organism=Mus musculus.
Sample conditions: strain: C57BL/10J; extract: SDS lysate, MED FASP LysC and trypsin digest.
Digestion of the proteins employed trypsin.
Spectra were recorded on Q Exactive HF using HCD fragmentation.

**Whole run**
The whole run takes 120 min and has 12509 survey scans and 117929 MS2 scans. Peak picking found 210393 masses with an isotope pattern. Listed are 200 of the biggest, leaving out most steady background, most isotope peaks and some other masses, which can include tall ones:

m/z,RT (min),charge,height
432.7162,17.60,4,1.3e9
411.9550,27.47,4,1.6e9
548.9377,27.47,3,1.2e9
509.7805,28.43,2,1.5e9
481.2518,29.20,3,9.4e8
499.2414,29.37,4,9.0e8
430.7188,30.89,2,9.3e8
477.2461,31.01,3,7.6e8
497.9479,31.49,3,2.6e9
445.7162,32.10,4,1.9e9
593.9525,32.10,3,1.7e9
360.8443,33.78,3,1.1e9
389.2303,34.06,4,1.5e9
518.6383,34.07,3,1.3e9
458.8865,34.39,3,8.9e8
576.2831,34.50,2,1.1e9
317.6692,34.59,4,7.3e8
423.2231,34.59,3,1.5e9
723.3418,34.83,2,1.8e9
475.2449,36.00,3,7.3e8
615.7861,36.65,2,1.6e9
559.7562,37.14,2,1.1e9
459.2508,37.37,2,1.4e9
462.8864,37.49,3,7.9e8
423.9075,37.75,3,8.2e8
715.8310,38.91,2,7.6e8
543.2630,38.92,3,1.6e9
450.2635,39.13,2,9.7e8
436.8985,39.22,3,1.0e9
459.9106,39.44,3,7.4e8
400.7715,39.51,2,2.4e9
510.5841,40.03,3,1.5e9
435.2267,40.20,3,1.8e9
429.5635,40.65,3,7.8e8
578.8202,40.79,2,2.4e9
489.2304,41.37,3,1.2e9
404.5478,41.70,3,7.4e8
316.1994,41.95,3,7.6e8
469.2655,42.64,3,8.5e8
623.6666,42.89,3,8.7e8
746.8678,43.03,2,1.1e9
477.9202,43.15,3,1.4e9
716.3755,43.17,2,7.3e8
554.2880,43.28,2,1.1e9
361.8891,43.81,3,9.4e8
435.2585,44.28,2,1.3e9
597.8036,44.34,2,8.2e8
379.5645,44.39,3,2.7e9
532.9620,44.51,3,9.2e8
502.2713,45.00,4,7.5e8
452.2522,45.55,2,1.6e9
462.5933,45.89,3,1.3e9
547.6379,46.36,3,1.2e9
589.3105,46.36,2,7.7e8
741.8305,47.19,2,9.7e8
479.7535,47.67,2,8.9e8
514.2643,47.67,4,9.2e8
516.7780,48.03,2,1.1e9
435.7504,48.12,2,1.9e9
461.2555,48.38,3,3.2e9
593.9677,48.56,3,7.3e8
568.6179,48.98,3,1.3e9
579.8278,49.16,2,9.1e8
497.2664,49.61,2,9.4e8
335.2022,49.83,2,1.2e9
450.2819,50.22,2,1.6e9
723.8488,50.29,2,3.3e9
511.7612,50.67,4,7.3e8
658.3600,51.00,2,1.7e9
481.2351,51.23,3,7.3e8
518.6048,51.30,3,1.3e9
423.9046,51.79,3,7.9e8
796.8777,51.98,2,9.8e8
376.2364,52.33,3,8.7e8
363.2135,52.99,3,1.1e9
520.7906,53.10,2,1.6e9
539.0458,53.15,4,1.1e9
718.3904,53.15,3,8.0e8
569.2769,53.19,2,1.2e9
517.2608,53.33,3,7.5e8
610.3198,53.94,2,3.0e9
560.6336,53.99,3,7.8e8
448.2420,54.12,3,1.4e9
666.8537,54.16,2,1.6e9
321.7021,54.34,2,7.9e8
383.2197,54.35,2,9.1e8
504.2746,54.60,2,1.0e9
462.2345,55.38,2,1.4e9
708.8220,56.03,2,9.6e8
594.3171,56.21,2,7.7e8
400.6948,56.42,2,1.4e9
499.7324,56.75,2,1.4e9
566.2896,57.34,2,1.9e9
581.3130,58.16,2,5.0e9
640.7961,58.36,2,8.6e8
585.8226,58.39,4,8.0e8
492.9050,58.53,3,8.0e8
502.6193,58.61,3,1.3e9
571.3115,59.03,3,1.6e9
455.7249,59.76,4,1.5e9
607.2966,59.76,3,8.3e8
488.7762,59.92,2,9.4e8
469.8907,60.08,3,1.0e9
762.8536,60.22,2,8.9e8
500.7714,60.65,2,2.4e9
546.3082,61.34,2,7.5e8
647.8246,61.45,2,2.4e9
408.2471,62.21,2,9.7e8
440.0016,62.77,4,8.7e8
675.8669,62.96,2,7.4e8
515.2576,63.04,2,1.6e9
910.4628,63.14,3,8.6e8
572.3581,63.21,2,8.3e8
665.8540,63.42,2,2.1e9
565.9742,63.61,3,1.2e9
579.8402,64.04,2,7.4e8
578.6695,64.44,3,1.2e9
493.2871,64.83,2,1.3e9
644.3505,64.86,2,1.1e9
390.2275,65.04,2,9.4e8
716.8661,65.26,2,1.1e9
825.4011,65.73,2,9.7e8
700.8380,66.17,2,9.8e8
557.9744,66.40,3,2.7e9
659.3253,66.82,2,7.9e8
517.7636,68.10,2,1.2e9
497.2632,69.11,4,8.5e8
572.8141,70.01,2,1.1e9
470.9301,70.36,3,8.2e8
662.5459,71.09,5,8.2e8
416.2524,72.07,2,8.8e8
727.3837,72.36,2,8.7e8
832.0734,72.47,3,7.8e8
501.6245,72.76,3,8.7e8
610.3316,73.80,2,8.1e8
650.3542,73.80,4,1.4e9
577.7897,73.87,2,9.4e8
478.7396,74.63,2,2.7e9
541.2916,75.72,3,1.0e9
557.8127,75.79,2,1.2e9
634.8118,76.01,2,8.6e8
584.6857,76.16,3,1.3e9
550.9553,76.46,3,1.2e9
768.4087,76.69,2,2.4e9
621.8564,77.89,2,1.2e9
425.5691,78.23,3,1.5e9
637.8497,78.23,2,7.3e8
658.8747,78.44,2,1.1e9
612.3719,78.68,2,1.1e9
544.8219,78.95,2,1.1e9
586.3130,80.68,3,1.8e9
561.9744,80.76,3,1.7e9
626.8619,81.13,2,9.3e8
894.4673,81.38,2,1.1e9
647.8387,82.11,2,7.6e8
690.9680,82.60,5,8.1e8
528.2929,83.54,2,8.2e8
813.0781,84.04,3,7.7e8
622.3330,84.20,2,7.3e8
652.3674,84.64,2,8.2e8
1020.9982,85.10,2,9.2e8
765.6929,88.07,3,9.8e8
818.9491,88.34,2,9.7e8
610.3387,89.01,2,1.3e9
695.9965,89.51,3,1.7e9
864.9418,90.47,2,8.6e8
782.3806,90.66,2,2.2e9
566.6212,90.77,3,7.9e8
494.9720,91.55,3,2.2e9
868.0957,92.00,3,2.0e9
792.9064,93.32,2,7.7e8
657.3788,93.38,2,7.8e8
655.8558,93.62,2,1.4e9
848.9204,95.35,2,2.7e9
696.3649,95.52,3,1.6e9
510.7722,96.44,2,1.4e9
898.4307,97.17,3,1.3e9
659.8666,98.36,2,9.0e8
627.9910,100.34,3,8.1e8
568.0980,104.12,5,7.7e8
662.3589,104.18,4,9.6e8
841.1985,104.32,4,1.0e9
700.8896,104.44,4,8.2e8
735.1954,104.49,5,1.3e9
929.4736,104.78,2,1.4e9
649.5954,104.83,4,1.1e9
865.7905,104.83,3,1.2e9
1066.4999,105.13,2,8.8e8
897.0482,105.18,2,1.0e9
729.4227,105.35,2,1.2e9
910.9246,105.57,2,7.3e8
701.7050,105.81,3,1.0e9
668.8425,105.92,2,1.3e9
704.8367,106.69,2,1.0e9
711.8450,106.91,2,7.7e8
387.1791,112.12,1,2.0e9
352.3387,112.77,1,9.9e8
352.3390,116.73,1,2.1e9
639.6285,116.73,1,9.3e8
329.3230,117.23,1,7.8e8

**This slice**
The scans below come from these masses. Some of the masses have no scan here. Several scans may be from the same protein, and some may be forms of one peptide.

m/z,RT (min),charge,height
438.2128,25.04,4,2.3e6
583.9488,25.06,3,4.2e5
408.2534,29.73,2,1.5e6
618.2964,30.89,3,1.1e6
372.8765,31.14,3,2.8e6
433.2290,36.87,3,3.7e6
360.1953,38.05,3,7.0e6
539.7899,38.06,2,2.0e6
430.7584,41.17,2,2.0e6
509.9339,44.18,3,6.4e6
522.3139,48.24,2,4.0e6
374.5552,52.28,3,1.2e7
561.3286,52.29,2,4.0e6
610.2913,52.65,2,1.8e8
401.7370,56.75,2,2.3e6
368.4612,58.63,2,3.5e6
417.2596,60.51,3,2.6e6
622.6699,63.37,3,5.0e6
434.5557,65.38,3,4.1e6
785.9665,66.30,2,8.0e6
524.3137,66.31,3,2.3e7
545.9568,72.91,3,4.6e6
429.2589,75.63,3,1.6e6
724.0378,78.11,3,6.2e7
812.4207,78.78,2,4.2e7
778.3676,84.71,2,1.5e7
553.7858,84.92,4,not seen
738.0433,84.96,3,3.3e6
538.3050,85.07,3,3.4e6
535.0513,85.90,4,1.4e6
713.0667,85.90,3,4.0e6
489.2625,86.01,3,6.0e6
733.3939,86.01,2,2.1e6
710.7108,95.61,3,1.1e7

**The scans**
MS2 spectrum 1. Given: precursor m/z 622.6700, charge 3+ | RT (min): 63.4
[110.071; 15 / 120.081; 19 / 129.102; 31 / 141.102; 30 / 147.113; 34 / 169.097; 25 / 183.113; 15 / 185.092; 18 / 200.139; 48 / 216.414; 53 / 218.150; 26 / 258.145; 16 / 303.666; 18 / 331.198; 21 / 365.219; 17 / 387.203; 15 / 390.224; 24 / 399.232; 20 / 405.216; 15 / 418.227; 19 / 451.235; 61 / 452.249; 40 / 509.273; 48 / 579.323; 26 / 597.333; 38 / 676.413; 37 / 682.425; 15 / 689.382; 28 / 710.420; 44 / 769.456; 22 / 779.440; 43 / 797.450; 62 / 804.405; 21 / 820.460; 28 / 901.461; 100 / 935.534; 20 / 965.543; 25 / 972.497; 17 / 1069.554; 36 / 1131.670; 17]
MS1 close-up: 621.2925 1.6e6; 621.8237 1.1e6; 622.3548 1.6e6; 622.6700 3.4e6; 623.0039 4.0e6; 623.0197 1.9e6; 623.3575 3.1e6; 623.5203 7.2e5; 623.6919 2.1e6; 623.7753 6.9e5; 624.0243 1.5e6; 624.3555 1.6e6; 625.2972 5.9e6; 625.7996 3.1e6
Peak labels:
ion	m/z
y1 +K	147.11
y3 +PS	331.20
y4 +S	418.23
y7 +TGL	689.38
y8 +D	804.41
y9 +P	901.46
y9++	451.24
y10 +A	972.50
y11 +P	1069.55
b3 +REL	399.23
b5 +PT	597.33
b6 +L	710.42
b7 +S	797.45
b9 +PA	965.54
y1-H2O	129.10
b5-H2O	579.32
b7-H2O	779.44
b7-H2O++	390.22
a6	682.43
a7	769.46
int(PA-CO)	141.10
int(PA)	169.10
int(SP)	185.09
int(GLS)	258.15
Proposed peptides:
#1 RELPTLSPAPDTGLSPSK | 99%

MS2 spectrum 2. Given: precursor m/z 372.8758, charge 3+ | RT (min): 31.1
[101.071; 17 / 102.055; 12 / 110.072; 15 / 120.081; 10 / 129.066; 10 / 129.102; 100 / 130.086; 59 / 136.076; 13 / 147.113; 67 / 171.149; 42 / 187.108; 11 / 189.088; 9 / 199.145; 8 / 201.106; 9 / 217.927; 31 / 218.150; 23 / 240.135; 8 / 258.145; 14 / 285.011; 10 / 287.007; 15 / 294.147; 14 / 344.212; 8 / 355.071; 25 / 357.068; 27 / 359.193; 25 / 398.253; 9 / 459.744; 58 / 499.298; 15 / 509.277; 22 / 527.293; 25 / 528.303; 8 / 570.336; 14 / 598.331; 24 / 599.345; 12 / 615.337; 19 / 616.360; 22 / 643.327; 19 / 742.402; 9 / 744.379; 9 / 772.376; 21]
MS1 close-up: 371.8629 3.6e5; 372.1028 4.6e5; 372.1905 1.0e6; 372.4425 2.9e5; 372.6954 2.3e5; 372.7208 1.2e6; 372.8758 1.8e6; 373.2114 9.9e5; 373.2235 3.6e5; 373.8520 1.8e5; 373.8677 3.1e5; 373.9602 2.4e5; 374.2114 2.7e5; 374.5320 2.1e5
Peak labels:
ion	m/z
y1 +K	147.11
y8++	459.74
y9++ +V	509.28
b2 +VV	199.15
b7	742.40
y1-H2O	129.10
y1-NH3	130.09
y2-H2O	258.15
a2	171.15
Imm-E	102.06
Proposed peptides:
#1 VVGWRSGVEK | 90%

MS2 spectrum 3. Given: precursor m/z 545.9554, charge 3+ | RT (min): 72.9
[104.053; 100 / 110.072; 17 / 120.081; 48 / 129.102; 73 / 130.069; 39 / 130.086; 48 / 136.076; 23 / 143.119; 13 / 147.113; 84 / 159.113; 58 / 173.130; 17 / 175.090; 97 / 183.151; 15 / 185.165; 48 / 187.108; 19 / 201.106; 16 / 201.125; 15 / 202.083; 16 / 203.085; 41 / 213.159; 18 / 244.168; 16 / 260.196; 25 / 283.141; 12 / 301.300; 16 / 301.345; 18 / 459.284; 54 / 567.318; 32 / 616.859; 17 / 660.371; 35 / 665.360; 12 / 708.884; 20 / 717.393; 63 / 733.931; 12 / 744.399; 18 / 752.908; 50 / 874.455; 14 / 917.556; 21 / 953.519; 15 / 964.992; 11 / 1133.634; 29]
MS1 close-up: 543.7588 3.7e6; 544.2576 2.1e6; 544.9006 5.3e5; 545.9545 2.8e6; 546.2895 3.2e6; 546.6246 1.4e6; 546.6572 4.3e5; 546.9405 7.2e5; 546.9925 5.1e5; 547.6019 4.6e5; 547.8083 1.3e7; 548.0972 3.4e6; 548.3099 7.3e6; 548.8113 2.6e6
Peak labels:
ion	m/z
y1 +K	147.11
y2 +L	260.20
y8	917.56
y8++	459.28
y10 +TD	1133.63
y10++	567.32
y11++ +V	616.86
y12++ +S	660.37
y13++ +N	717.39
y14++ +A	752.91
b2 +MA	203.09
y1-H2O	129.10
y1-NH3	130.09
y13-NH3++	708.88
y14-NH3++	744.40
a2	175.09
int(SV-CO)	159.11
int(VT-CO)	173.13
int(SV)	187.11
int(VT)	201.13
int(NS)	202.08
Imm-M	104.05
Proposed peptides:
#1 MANSVTDLRVTGMLK | 99%

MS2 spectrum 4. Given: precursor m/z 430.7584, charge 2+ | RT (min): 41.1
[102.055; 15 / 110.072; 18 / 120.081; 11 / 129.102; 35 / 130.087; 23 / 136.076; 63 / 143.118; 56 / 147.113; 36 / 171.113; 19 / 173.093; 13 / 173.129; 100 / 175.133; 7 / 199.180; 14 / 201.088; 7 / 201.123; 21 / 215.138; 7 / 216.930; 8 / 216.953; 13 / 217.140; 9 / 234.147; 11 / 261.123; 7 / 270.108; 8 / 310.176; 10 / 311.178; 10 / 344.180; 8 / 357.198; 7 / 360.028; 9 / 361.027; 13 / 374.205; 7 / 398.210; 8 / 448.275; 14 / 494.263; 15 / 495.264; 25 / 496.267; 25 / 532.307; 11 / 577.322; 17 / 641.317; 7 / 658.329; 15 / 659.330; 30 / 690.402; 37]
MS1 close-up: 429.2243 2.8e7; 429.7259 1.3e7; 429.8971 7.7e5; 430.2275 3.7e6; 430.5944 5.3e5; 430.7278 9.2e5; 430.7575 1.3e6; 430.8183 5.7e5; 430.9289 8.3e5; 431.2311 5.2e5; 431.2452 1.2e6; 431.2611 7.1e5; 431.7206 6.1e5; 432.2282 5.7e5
Peak labels:
ion	m/z
y1 +K	147.11
y2 +S	234.15
y4 +TL	448.28
y5 +E	577.32
y6 +I	690.40
b2 +AV	171.11
y1-H2O	129.10
y1-NH3	130.09
a2	143.12
int(IET)	344.18
Imm-E	102.06
Proposed peptides:
#1 AVIETLSK | 99%

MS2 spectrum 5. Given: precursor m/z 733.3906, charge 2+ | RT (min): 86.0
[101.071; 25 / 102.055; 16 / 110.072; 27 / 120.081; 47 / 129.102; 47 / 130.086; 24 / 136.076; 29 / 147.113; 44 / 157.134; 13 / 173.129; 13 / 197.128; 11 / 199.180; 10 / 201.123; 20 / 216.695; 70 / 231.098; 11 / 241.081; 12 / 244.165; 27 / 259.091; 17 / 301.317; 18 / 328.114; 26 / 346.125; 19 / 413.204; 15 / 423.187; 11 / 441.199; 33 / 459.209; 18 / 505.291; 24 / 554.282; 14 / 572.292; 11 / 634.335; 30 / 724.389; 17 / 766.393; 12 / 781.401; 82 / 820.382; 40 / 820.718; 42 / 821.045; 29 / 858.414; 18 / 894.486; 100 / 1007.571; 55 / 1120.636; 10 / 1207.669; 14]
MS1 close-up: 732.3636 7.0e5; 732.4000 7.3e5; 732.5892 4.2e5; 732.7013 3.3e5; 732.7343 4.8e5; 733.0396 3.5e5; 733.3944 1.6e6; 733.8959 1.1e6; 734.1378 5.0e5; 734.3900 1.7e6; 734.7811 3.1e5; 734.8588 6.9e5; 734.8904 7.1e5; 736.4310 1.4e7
Peak labels:
ion	m/z
y1 +K	147.11
y4 +AMR	505.29
y5 +E	634.34
y6 +F	781.40
y7 +L	894.49
y8 +L	1007.57
b2 +EE	259.09
b3 +S	346.13
b4 +L	459.21
b5 +L	572.29
y1-H2O	129.10
y1-NH3	130.09
b2-H2O	241.08
b3-H2O	328.11
b4-H2O	441.20
b5-H2O	554.28
a1	102.06
a2	231.10
parent-H2O++	724.39
int(SL-CO)	173.13
int(SL)	201.12
Imm-F	120.08
Proposed peptides:
#1 EESLLLFEAMRK | 99%

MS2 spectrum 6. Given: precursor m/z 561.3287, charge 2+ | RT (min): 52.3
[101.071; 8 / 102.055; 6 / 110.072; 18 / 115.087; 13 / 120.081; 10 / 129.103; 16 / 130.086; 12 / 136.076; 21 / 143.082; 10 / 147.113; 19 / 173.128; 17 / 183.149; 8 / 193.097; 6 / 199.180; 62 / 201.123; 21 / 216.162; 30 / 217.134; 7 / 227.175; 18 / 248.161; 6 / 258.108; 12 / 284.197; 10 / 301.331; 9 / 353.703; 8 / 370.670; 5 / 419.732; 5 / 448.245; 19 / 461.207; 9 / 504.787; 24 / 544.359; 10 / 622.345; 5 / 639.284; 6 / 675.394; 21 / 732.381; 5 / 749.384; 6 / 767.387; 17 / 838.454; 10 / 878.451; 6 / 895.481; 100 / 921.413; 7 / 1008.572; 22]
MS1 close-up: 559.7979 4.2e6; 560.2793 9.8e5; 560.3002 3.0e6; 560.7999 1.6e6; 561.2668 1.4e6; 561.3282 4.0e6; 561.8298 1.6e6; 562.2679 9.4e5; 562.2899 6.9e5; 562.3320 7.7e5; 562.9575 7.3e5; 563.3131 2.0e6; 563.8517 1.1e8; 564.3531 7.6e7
Peak labels:
ion	m/z
y1 +K	147.11
y4 +QLR	544.36
y5 +M	675.39
y6 +Y	838.45
y6++	419.73
y7 +G	895.48
y7++	448.25
y8 +L	1008.57
y8++	504.79
b2 +IL	227.18
b3 +G	284.20
y1-H2O	129.10
y1-NH3	130.09
y7-NH3	878.45
a2	199.18
Imm-Q	101.07
Imm-Y	136.08
Proposed peptides:
#1 ILGYMQLRK | 99%

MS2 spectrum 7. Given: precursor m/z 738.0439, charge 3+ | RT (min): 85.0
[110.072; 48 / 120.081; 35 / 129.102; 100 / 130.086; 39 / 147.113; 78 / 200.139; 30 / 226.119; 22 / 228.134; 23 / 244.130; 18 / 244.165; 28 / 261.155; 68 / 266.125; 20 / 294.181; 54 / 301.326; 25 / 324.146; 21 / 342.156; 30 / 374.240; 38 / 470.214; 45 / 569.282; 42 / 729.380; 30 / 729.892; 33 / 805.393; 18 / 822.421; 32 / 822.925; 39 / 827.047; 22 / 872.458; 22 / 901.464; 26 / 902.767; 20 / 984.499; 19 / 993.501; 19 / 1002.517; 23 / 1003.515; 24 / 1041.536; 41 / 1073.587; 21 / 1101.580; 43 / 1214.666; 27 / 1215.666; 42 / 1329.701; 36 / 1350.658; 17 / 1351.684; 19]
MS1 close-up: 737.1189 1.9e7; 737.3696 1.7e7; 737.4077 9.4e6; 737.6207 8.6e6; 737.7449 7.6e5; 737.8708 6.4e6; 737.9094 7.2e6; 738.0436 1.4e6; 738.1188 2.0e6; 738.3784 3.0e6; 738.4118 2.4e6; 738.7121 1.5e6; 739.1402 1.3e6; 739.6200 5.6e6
Peak labels:
ion	m/z
y1 +K	147.11
y2 +F	294.18
y8	1041.54
y14++	822.42
b3 +GFH	342.16
b4 +Q	470.21
b5 +V	569.28
y1-H2O	129.10
y1-NH3	130.09
b3-H2O	324.15
Imm-H	110.07
Imm-F	120.08
y14++ iso1	822.93
Proposed peptides:
#1 GFHQVPFASTVFIERSDFK | 90%

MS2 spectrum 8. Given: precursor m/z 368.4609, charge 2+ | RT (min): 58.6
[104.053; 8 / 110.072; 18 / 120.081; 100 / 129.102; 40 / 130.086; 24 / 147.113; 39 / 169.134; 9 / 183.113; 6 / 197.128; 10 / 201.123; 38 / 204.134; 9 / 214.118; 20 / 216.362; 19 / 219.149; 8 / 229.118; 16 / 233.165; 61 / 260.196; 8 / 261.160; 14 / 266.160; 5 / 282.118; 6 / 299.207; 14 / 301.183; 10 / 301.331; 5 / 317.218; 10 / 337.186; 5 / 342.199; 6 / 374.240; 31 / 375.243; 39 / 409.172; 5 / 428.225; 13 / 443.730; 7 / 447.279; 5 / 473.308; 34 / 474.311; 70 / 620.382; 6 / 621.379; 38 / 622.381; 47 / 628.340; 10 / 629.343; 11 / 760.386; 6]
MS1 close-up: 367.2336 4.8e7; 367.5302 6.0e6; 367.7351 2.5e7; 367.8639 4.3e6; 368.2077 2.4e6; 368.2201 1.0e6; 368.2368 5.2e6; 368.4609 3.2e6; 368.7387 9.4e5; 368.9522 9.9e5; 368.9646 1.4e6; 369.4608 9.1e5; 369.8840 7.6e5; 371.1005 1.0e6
Peak labels: no ion series assigned
Proposed peptides: unidentified

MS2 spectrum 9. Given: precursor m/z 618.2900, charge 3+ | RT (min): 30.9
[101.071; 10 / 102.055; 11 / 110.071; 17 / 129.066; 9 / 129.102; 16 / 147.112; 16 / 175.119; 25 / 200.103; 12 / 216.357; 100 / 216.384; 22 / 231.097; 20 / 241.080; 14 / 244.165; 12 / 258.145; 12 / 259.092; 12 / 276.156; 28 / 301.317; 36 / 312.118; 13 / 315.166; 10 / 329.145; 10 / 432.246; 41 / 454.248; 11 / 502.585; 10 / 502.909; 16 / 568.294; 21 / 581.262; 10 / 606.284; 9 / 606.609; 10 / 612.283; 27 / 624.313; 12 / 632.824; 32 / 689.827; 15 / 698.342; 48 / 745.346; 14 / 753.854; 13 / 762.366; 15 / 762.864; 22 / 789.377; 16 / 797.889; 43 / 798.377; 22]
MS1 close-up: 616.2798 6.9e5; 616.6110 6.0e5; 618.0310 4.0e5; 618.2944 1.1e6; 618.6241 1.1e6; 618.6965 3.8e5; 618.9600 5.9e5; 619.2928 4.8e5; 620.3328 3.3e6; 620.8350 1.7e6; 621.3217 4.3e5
Peak labels:
ion	m/z
y1 +R	175.12
y6++	454.25
y9++ +EVE	632.82
y10++ +M	698.34
y11++ +Q	762.37
y12++ +A	797.89
b2 +EE	259.09
y9-NH3++	624.31
y10-NH3++	689.83
y11-NH3++	753.85
y12-NH3++	789.38
b2-H2O	241.08
b3-H2O	312.12
a1	102.06
a2	231.10
parent-H2O+++	612.28
int(AQ)	200.10
int(EAQ)	329.15
Imm-Q	101.07
y11++ iso1	762.86
Proposed peptides:
#1 EEAQMEVEQYRRER | 99%

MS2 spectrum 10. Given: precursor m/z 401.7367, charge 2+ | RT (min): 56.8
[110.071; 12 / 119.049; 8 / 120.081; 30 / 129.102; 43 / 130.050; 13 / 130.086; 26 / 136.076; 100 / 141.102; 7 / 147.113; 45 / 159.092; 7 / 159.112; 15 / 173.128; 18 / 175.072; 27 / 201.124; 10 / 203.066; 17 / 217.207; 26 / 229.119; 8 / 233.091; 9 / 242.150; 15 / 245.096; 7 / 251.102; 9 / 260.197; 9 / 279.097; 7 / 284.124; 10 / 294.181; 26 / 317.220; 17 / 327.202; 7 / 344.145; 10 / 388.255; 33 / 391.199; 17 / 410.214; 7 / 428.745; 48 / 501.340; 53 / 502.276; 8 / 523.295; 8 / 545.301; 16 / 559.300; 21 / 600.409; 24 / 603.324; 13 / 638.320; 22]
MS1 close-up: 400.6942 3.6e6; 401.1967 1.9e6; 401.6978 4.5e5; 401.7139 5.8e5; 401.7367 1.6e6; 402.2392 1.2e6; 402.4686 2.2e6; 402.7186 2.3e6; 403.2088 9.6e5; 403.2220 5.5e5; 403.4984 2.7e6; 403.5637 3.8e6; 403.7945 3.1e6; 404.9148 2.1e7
Peak labels:
ion	m/z
y1 +K	147.11
y2 +L	260.20
y3 +G	317.22
y4 +A	388.26
y5 +L	501.34
y6 +V	600.41
b2 +DS	203.07
y1-H2O	129.10
y1-NH3	130.09
b3-H2O	284.12
a2	175.07
int(LAG)	242.15
Proposed peptides:
#1 DSVLAGLK | 99%

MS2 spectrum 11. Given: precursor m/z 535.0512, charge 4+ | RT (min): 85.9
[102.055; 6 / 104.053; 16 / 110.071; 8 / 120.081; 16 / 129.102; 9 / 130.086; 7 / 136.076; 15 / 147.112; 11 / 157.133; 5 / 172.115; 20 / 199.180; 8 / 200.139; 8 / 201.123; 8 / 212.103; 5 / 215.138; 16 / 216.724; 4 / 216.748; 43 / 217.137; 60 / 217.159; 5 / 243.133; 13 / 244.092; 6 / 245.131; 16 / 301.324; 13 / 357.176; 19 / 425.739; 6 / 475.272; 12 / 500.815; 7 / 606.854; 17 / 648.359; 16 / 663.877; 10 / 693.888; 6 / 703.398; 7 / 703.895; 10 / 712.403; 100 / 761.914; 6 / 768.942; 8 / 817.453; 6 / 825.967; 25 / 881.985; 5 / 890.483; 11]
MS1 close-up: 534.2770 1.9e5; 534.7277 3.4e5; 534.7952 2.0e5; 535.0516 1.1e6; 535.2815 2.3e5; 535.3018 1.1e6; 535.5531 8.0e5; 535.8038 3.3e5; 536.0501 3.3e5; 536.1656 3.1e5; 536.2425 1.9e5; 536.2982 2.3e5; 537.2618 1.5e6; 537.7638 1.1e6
Peak labels:
ion	m/z
y1 +K	147.11
y8++	500.82
y10++ +PD	606.85
y11++ +N	663.88
y12++ +P	712.40
y12+++	475.27
y13++ +I	768.94
y14++ +N	825.97
y15++ +E	890.48
b2 +MI	245.13
y1-H2O	129.10
y1-NH3	130.09
y12-H2O++	703.40
y12-NH3++	703.90
y14-NH3++	817.45
a2	217.14
int(PN)	212.10
int(LE-CO)	215.14
int(LE)	243.13
int(EN)	244.09
int(LEN)	357.18
Imm-E	102.06
Imm-M	104.05
Proposed peptides:
#1 MILENIPNPDREVSRILK | 99%

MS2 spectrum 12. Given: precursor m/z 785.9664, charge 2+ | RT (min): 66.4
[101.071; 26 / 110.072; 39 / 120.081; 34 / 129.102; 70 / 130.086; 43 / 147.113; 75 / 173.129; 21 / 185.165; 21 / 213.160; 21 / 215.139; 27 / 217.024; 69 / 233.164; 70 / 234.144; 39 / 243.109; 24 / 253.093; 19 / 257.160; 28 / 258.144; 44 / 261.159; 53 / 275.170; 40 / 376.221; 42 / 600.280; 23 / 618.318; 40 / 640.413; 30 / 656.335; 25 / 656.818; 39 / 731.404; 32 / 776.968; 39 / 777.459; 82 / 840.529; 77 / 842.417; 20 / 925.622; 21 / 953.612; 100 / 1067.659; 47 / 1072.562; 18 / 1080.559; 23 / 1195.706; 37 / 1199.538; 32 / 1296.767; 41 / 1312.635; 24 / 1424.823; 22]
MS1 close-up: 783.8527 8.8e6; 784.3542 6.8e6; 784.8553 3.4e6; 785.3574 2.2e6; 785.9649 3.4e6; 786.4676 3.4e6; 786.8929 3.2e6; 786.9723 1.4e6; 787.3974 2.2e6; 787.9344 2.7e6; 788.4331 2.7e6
Peak labels:
ion	m/z
y1 +K	147.11
y2 +Q	275.17
y3 +T	376.22
y5 +NQ	618.32
y6 +I	731.40
b6	640.41
b8 +TV	840.53
b9 +I	953.61
b10 +N	1067.66
b11 +Q	1195.71
b12 +T	1296.77
b13 +Q	1424.82
y1-H2O	129.10
y1-NH3	130.09
y2-H2O	257.16
y2-NH3	258.14
a2	173.13
a9	925.62
parent-H2O++	776.97
parent-NH3++	777.46
int(VL-CO)	185.17
int(VL)	213.16
int(LT)	215.14
int(NQ)	243.11
Imm-Q	101.07
Proposed peptides:
#1 SIARVLTVINQTQK | 99%
Likely co-fragmented peptide: LFINNEWHDAVSK, 2+, precursor 786.89. Ions: y2 234.14, b2 261.16, y6 656.34, y7 842.42, y10 1199.54, y11 1312.64

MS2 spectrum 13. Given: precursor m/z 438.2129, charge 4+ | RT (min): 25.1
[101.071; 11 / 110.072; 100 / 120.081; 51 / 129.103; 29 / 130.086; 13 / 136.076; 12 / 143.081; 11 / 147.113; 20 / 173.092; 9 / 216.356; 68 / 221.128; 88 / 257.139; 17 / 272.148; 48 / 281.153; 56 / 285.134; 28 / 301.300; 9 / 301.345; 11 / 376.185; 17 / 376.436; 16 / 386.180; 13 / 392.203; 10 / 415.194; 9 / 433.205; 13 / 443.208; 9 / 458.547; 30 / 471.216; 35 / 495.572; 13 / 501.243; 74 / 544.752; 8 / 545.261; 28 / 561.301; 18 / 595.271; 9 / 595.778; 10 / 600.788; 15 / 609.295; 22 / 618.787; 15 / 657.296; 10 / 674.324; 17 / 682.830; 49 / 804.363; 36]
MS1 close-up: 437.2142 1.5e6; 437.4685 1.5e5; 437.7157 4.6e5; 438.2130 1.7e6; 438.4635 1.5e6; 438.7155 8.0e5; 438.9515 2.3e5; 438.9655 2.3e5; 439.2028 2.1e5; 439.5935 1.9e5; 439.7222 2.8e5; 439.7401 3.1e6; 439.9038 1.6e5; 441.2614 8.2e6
Peak labels:
ion	m/z
y1 +K	147.11
y4 +ERE	561.30
y4++	281.15
y9++	545.26
y10++ +Q	609.30
y11++ +F	682.83
y12+++ +H	501.24
y12++++	376.19
b3 +TFH	386.18
b10++	595.27
y1-H2O	129.10
y1-NH3	130.09
y4-H2O++	272.15
y10-NH3++	600.79
y11-NH3++	674.32
a2	221.13
int(FH-CO)	257.14
int(FH)	285.13
int(ERE)	415.19
Imm-Q	101.07
Imm-H	110.07
Imm-F	120.08
y12++++ iso1	376.44
Proposed peptides:
#1 TFHFQARDADEREK | 90%

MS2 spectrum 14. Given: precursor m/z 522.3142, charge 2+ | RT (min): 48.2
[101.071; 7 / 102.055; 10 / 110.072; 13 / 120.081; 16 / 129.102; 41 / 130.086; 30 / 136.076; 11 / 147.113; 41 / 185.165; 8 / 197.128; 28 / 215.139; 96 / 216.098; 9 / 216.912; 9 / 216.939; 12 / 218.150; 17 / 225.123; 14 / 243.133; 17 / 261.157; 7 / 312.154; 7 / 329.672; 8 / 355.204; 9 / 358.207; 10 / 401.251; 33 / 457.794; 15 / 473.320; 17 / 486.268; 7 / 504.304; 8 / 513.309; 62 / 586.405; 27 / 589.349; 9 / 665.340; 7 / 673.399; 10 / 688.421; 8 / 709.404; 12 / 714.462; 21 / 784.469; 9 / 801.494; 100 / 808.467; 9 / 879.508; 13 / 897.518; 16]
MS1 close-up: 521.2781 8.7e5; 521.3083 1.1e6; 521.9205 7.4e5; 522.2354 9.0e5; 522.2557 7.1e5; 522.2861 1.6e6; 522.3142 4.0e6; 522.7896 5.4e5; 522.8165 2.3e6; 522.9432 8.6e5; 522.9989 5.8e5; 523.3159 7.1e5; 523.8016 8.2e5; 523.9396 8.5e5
Peak labels:
ion	m/z
y1 +K	147.11
y2 +A	218.15
y4 +RV	473.32
y5 +L	586.41
y6 +Q	714.46
y7 +S	801.49
y7++	401.25
y8++ +L	457.79
b2 +EL	243.13
b8	897.52
y1-H2O	129.10
y1-NH3	130.09
y7-NH3	784.47
b2-H2O	225.12
b3-H2O	312.15
b6-H2O	709.40
b6-H2O++	355.20
b7-H2O	808.47
b8-H2O	879.51
a1	102.06
a2	215.14
parent-H2O++	513.31
int(SQ)	216.10
Imm-Q	101.07
Proposed peptides:
#1 ELSQLRVAK | 99%

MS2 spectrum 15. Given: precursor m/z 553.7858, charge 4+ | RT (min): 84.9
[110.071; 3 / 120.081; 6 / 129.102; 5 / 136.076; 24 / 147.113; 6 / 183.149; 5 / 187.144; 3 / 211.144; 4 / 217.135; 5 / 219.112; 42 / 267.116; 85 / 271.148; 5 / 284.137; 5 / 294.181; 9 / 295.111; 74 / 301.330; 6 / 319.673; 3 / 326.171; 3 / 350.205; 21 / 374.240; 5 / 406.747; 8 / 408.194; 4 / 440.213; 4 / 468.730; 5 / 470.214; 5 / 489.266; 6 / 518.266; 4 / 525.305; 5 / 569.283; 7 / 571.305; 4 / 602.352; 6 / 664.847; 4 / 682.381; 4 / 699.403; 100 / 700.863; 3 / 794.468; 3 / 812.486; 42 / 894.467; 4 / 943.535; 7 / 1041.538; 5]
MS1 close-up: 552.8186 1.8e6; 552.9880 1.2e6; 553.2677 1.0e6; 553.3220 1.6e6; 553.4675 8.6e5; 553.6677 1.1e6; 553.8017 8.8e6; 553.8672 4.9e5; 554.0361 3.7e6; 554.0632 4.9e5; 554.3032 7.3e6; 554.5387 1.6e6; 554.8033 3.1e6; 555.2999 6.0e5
The same neutral mass as scan 7, in a different charge state and at about the same time. The peaks in common include scan 7's b4, b5, y1, y2 and y8.
Peak labels:
ion	m/z
y1 +K	147.11
y2 +F	294.18
y7	894.47
y8 +F	1041.54
y11++ +STV	664.85
b4	470.21
b5 +V	569.28
y1-H2O	129.10
Imm-H	110.07
Imm-F	120.08
Proposed peptides:
#1 GFHQVPFASTVFIERSDFK | 90%
Likely co-fragmented peptide: YMLPLDNLK, 2+, precursor 553.80. Ions: b2 295.11, y3 374.24, b3 408.19, y4 489.27, y5 602.35, y6 699.40, y7 812.49

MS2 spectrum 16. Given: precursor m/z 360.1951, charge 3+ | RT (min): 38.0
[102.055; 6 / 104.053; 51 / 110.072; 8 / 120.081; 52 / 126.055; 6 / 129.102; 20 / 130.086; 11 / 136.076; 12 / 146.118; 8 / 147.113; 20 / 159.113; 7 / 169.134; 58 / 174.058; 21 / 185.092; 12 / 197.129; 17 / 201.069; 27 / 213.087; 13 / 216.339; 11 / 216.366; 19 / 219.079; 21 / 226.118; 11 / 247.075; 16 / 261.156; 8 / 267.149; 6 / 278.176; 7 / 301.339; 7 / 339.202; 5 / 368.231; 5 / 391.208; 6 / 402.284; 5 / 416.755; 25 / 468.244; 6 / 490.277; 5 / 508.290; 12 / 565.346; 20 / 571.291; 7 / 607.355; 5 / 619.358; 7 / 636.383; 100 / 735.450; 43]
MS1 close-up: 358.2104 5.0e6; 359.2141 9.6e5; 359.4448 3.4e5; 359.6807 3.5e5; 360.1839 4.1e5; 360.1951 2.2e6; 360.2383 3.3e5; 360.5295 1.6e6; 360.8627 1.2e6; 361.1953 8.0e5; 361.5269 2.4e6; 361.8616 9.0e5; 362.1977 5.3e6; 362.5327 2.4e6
Peak labels:
ion	m/z
y1 +K	147.11
y3 +RV	402.28
y4 +Y	565.35
y5 +A	636.38
y6 +V	735.45
y6++	368.23
y7++ +P	416.76
y7+++	278.18
b2 +MD	247.08
y1-H2O	129.10
y1-NH3	130.09
y5-NH3	619.36
a2	219.08
int(PV-CO)	169.13
int(DP-CO)	185.09
int(PV)	197.13
int(DP)	213.09
int(AYR)	391.21
int(VAYR)	490.28
Imm-M	104.05
Imm-Y	136.08
Proposed peptides:
#1 MDPVAYRVK | 99%

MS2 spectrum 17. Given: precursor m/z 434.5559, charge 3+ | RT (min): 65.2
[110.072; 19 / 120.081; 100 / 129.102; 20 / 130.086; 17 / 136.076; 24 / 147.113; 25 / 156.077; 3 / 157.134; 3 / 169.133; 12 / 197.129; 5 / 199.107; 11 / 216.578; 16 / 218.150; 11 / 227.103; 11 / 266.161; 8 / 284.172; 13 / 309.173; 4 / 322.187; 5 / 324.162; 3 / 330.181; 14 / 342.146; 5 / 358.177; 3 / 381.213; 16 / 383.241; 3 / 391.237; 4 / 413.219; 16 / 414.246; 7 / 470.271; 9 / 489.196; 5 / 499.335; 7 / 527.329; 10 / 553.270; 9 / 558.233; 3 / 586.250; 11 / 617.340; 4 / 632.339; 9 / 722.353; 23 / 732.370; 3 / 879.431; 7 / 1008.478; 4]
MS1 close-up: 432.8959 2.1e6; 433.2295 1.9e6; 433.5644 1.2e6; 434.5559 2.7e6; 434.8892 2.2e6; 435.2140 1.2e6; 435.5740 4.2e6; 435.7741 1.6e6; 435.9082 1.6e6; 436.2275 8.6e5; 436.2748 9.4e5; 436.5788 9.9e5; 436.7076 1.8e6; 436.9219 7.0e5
Peak labels:
ion	m/z
y1 +K	147.11
y2 +H	284.17
y3 +V	383.24
y4 +S	470.27
y5 +F	617.34
y5++	309.17
y6 +D	732.37
y7 +F	879.43
y8 +E	1008.48
y9++ +P	553.27
b2 +VP	197.13
y1-H2O	129.10
y1-NH3	130.09
y2-H2O	266.16
y6-NH3++	358.18
a2	169.13
int(PE-CO)	199.11
int(PE)	227.10
int(PEFD)	489.20
int(PPEFD)	586.25
Imm-H	110.07
Imm-F	120.08
Proposed peptides:
#1 VPPEFDFSVHK | 99%

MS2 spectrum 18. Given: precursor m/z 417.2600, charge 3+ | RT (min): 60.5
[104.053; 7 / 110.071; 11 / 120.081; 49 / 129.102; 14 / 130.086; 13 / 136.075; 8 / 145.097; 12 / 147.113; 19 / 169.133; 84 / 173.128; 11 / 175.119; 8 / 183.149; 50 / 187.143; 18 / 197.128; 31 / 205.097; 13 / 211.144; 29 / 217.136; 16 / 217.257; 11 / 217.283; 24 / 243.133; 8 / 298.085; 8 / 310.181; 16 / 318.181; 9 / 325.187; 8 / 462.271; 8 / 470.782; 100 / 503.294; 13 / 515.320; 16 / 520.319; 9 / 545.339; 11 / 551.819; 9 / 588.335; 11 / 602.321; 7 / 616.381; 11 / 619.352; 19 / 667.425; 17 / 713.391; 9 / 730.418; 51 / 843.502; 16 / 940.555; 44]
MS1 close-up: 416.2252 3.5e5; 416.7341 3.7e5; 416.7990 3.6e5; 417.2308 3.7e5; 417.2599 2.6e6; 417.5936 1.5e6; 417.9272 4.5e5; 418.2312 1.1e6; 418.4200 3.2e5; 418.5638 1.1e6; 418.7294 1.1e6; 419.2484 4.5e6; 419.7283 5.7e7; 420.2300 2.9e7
Peak labels:
ion	m/z
y1 +K	147.11
y4 +ELR	545.34
y5 +A	616.38
y6 +N	730.42
y7 +I	843.50
y8 +P	940.56
y8++	470.78
y9++ +V	520.32
b2 +IP	211.14
y1-H2O	129.10
y1-NH3	130.09
y6-NH3	713.39
y8-NH3++	462.27
a2	183.15
int(PV-CO)	169.13
int(PV)	197.13
int(EL)	243.13
int(PIN)	325.19
Proposed peptides:
#1 IPVPINAELRK | 99%

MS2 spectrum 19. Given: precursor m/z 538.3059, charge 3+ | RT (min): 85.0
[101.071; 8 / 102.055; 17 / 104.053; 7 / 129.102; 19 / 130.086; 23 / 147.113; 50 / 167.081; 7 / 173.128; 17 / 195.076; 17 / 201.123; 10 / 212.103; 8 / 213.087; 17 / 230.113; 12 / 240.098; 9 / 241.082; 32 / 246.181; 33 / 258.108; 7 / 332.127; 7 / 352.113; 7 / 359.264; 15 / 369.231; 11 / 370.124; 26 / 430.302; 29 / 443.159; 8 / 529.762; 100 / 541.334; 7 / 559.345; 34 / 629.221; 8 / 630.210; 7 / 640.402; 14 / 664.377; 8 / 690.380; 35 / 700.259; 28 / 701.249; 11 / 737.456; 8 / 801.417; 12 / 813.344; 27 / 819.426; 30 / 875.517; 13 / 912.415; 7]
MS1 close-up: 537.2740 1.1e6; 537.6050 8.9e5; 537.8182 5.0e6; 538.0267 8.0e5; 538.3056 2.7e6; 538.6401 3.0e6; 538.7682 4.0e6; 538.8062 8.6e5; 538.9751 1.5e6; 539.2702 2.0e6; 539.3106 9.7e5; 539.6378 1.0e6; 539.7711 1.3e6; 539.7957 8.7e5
Peak labels:
ion	m/z
y1 +K	147.11
y6	640.40
y7 +P	737.46
y7++	369.23
y1-H2O	129.10
y1-NH3	130.09
Proposed peptides:
#1 DALRSFVSPPVLSPK | 60%

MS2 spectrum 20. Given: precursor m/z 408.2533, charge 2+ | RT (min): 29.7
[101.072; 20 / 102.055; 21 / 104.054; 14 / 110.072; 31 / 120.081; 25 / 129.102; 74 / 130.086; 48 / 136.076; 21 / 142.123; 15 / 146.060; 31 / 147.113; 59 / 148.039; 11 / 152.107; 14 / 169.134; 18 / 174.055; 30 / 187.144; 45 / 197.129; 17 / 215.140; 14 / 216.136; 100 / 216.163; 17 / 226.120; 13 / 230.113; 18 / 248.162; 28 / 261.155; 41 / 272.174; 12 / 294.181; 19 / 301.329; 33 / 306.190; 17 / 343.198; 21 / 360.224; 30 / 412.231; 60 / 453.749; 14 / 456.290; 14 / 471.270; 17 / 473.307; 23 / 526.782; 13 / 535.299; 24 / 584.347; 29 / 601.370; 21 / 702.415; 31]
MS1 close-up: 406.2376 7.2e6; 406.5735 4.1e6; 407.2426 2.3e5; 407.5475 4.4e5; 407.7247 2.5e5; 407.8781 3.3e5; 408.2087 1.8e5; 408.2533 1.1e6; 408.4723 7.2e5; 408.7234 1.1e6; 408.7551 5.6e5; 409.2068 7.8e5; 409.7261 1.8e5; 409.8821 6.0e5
Peak labels:
ion	m/z
y1 +K	147.11
y2 +N	261.16
y3 +V	360.22
y4 +L	473.31
y5 +Q	601.37
y6 +T	702.42
b2 +LT	215.14
b3 +Q	343.20
b4 +L	456.29
y1-H2O	129.10
y1-NH3	130.09
y5-NH3	584.35
b2-H2O	197.13
a2	187.14
Imm-Q	101.07
Proposed peptides:
#1 LTQLVNK | 99%

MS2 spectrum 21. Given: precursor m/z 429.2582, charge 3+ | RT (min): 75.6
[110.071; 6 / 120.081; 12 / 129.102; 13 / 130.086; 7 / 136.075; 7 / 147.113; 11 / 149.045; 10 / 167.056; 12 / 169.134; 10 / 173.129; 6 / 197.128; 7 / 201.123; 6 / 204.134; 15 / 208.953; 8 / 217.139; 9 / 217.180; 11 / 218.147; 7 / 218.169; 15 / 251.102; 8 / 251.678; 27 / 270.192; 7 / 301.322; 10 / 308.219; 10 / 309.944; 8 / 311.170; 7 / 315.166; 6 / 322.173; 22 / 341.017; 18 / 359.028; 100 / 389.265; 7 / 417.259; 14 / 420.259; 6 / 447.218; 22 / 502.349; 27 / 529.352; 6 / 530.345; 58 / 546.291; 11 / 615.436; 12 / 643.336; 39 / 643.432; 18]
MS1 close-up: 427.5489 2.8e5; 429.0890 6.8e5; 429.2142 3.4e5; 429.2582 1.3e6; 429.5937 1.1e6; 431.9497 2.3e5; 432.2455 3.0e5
Peak labels:
ion	m/z
y1 +K	147.11
y2 +G	204.13
y4 +NE	447.22
y5 +V	546.29
y6 +P	643.34
y6++	322.17
b2 +LR	270.19
b3 +F	417.26
b4 +I	530.35
b5 +L	643.43
y1-H2O	129.10
y1-NH3	130.09
y3-H2O	315.17
a3	389.27
a4	502.35
a5	615.44
int(PV-CO)	169.13
int(PV)	197.13
int(PVN)	311.17
Imm-F	120.08
Proposed peptides:
#1 LRFILPVNEGK | 99%

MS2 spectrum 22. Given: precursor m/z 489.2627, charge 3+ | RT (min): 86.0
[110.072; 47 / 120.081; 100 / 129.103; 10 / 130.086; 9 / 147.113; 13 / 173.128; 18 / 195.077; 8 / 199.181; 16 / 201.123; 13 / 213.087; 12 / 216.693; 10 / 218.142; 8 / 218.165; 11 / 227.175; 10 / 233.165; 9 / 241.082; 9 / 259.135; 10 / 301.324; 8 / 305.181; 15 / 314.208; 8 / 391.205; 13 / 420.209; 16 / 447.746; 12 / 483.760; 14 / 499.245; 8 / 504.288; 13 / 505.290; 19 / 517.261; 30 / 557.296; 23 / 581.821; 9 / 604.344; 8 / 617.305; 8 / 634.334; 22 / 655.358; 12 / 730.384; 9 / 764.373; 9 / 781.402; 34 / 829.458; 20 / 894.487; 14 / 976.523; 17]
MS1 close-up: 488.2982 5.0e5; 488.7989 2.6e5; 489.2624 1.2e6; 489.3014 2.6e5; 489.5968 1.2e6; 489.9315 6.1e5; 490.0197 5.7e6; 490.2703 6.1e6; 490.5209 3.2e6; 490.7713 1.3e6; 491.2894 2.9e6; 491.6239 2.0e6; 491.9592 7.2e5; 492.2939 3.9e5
The same neutral mass as scan 5, at another charge and at about the same time. Recurring here: scan 5's y1, y4, y5, y6 and y7.
Peak labels:
ion	m/z
y1 +K	147.11
y4 +AMR	505.29
y5 +E	634.33
y6 +F	781.40
y6++	391.21
y7 +L	894.49
y7++	447.75
y8++ +L	504.29
y10++ +SL	604.34
y1-H2O	129.10
y1-NH3	130.09
y5-NH3	617.31
y6-NH3	764.37
b2-H2O	241.08
int(SL-CO)	173.13
int(LL-CO)	199.18
int(SL)	201.12
int(LL)	227.18
int(SLL)	314.21
Imm-F	120.08
Proposed peptides:
#1 EESLLLFEAMRK | 99%
Likely co-fragmented peptide: FPRYAEIVHLTLPDGTK, 4+, precursor 490.02. Ions: y3 305.18, y4 420.21, y5 517.26, b8 976.52

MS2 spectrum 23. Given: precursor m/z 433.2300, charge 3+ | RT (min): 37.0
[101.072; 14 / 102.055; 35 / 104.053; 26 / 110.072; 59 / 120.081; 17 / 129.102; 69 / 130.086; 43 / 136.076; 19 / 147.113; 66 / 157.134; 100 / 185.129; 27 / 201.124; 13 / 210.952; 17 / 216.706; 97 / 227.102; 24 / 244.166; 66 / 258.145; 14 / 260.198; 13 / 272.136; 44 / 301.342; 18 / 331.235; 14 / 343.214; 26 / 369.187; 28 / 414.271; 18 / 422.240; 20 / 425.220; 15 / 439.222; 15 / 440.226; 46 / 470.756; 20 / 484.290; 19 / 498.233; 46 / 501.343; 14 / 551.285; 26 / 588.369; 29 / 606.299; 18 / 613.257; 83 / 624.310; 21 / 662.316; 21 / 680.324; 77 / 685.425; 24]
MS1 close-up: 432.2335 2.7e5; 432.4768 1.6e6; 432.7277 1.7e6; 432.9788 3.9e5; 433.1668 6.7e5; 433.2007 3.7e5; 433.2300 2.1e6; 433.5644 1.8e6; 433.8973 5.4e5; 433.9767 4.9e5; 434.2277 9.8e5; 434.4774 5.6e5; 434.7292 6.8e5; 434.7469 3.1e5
Peak labels:
ion	m/z
y1 +K	147.11
y2 +L	260.20
y3 +A	331.24
y5 +AV	501.34
y6 +S	588.37
y7 +P	685.43
y7++	343.21
b2 +RD	272.14
b3 +P	369.19
b4 +E	498.23
b5 +D	613.26
y1-H2O	129.10
y1-NH3	130.09
int(SAV)	258.15
Imm-E	102.06
Proposed peptides:
#1 RDPEDPSAVALK | 99%

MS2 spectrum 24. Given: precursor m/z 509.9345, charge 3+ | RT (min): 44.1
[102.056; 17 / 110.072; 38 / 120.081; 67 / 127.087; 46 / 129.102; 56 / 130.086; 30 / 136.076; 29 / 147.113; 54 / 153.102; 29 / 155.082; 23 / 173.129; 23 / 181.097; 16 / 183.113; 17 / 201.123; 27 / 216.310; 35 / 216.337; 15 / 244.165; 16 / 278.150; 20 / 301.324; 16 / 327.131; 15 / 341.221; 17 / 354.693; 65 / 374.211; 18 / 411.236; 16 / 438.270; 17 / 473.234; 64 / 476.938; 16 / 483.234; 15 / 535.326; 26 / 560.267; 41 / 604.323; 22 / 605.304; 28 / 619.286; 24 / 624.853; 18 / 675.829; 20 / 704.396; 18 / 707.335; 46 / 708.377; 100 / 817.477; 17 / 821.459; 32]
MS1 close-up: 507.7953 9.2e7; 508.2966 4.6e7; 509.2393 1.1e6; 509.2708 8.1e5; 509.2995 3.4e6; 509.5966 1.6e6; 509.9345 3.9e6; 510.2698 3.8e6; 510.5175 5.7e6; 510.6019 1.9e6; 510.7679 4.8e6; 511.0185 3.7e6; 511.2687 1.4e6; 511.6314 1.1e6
Peak labels:
ion	m/z
y1 +K	147.11
y4 +PND	473.23
y5 +S	560.27
y6 +F	707.34
b6	708.38
b6++	354.69
b7 +I	821.46
b7++	411.24
y1-H2O	129.10
y1-NH3	130.09
int(PND)	327.13
Imm-E	102.06
Imm-H	110.07
Imm-F	120.08
Proposed peptides:
#1 HRITAEIFSPNDK | 90%

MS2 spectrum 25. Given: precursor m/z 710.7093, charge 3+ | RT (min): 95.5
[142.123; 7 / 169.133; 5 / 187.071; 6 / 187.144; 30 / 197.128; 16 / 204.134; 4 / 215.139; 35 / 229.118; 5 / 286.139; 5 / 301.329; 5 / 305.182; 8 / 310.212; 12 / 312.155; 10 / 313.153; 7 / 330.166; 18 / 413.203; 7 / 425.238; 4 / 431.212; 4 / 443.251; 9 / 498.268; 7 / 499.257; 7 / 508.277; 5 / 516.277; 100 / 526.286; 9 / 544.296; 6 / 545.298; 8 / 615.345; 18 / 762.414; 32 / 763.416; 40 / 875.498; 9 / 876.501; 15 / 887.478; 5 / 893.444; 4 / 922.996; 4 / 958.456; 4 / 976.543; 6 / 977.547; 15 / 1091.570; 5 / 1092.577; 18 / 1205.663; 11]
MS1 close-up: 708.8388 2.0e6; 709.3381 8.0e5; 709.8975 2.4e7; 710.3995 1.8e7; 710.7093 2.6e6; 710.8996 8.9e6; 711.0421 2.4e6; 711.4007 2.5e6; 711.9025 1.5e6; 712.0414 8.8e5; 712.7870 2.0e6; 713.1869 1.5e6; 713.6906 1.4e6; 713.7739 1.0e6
Peak labels:
ion	m/z
y16++	887.48
y17++ +A	923.00
b2 +GE	187.07
b3 +V	286.14
y4-NH3	443.25
Proposed peptides:
#1 GEVAGQTLSLMEQLRGEALK | 60%
Likely co-fragmented peptide: LTLDTIFVPNTGK, 2+, precursor 709.90. Ions: y2 204.13, b2 215.14, y3 305.18, y5 516.28, b5 544.30, y6 615.35, y7 762.41, y8 875.50, y9 976.54, y10 1091.57

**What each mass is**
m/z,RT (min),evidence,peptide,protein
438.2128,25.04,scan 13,TFHFQARDADEREK,Osbpl9
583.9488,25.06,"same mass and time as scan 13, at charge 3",TFHFQARDADEREK,Osbpl9
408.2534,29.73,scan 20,LTQLVNK,Mtx3
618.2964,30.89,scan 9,EEAQMEVEQYRRER,Atp6v1g2
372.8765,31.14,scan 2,VVGWRSGVEK,Sbds
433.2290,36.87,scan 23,RDPEDPSAVALK,Pi4kb
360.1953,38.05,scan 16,MDPVAYRVK,Qars1
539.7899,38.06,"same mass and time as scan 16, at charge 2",MDPVAYRVK,Qars1
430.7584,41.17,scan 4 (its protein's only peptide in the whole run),AVIETLSK,Mpp3 (rests on one peptide)
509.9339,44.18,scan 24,HRITAEIFSPNDK,Osbpl9
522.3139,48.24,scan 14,ELSQLRVAK,Rpl35
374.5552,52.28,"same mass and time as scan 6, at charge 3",ILGYMQLRK,Mtnd1
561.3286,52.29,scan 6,ILGYMQLRK,Mtnd1
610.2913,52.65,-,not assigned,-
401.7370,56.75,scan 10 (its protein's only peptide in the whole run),DSVLAGLK,Mettl13 (rests on one peptide)
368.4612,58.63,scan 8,not assigned,-
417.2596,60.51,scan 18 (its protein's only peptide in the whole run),IPVPINAELRK,Btaf1 (rests on one peptide)
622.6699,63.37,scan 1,RELPTLSPAPDTGLSPSK,Pi4kb
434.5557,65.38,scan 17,VPPEFDFSVHK,Naa35
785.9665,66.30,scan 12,SIARVLTVINQTQK,Rpl35
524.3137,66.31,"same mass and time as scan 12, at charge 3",SIARVLTVINQTQK,Rpl35
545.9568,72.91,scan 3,MANSVTDLRVTGMLK,Naa35
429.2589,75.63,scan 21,LRFILPVNEGK,Sbds
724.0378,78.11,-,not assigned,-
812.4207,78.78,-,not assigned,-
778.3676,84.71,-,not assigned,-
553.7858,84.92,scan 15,GFHQVPFASTVFIERSDFK,Qars1
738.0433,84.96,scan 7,GFHQVPFASTVFIERSDFK,Qars1
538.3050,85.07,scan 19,DALRSFVSPPVLSPK (uncertain),"Naa35, if the peptide is right"
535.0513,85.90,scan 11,MILENIPNPDREVSRILK,Naa35
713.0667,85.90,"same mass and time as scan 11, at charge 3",MILENIPNPDREVSRILK,Naa35
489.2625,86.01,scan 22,EESLLLFEAMRK,Qars1
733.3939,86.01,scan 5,EESLLLFEAMRK,Qars1
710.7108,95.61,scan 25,GEVAGQTLSLMEQLRGEALK (uncertain),"Qars1, if the peptide is right"

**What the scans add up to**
- Scans 1 and 23: 2 peptides of Phosphatidylinositol 4-kinase beta (Pi4kb, Q8BKC8). These scans cover residues 252-269 and 523-534 of its 816 residues.
- Scans 2 and 21: 2 peptides of Ribosome maturation protein SBDS (Sbds, P70122). These scans cover residues 36-45 and 174-184 of its 250 residues.
- Scans 3, 11 and 17: 3 peptides of N-alpha-acetyltransferase 35, NatC auxiliary subunit (Naa35, Q6PHQ8). These scans cover residues 184-198, 668-685 and 707-717 of its 725 residues. Scan 19 may belong here too.
- Scans 5, 7, 15, 16 and 22: 3 peptides of Glutamine--tRNA ligase (Qars1, Q8BML9). These scans cover residues 381-392, 413-421 and 602-620 of its 775 residues. Scan 25 may belong here too.
- Scans 12 and 14: 2 peptides of Large ribosomal subunit protein uL29 (Rpl35, Q6ZWV7). These scans cover residues 27-35 and 53-66 of its 123 residues.
- Scans 13 and 24: 2 peptides of Oxysterol-binding protein-related protein 9 (Osbpl9, A2A8Z1). These scans cover residues 76-89 and 603-615 of its 736 residues.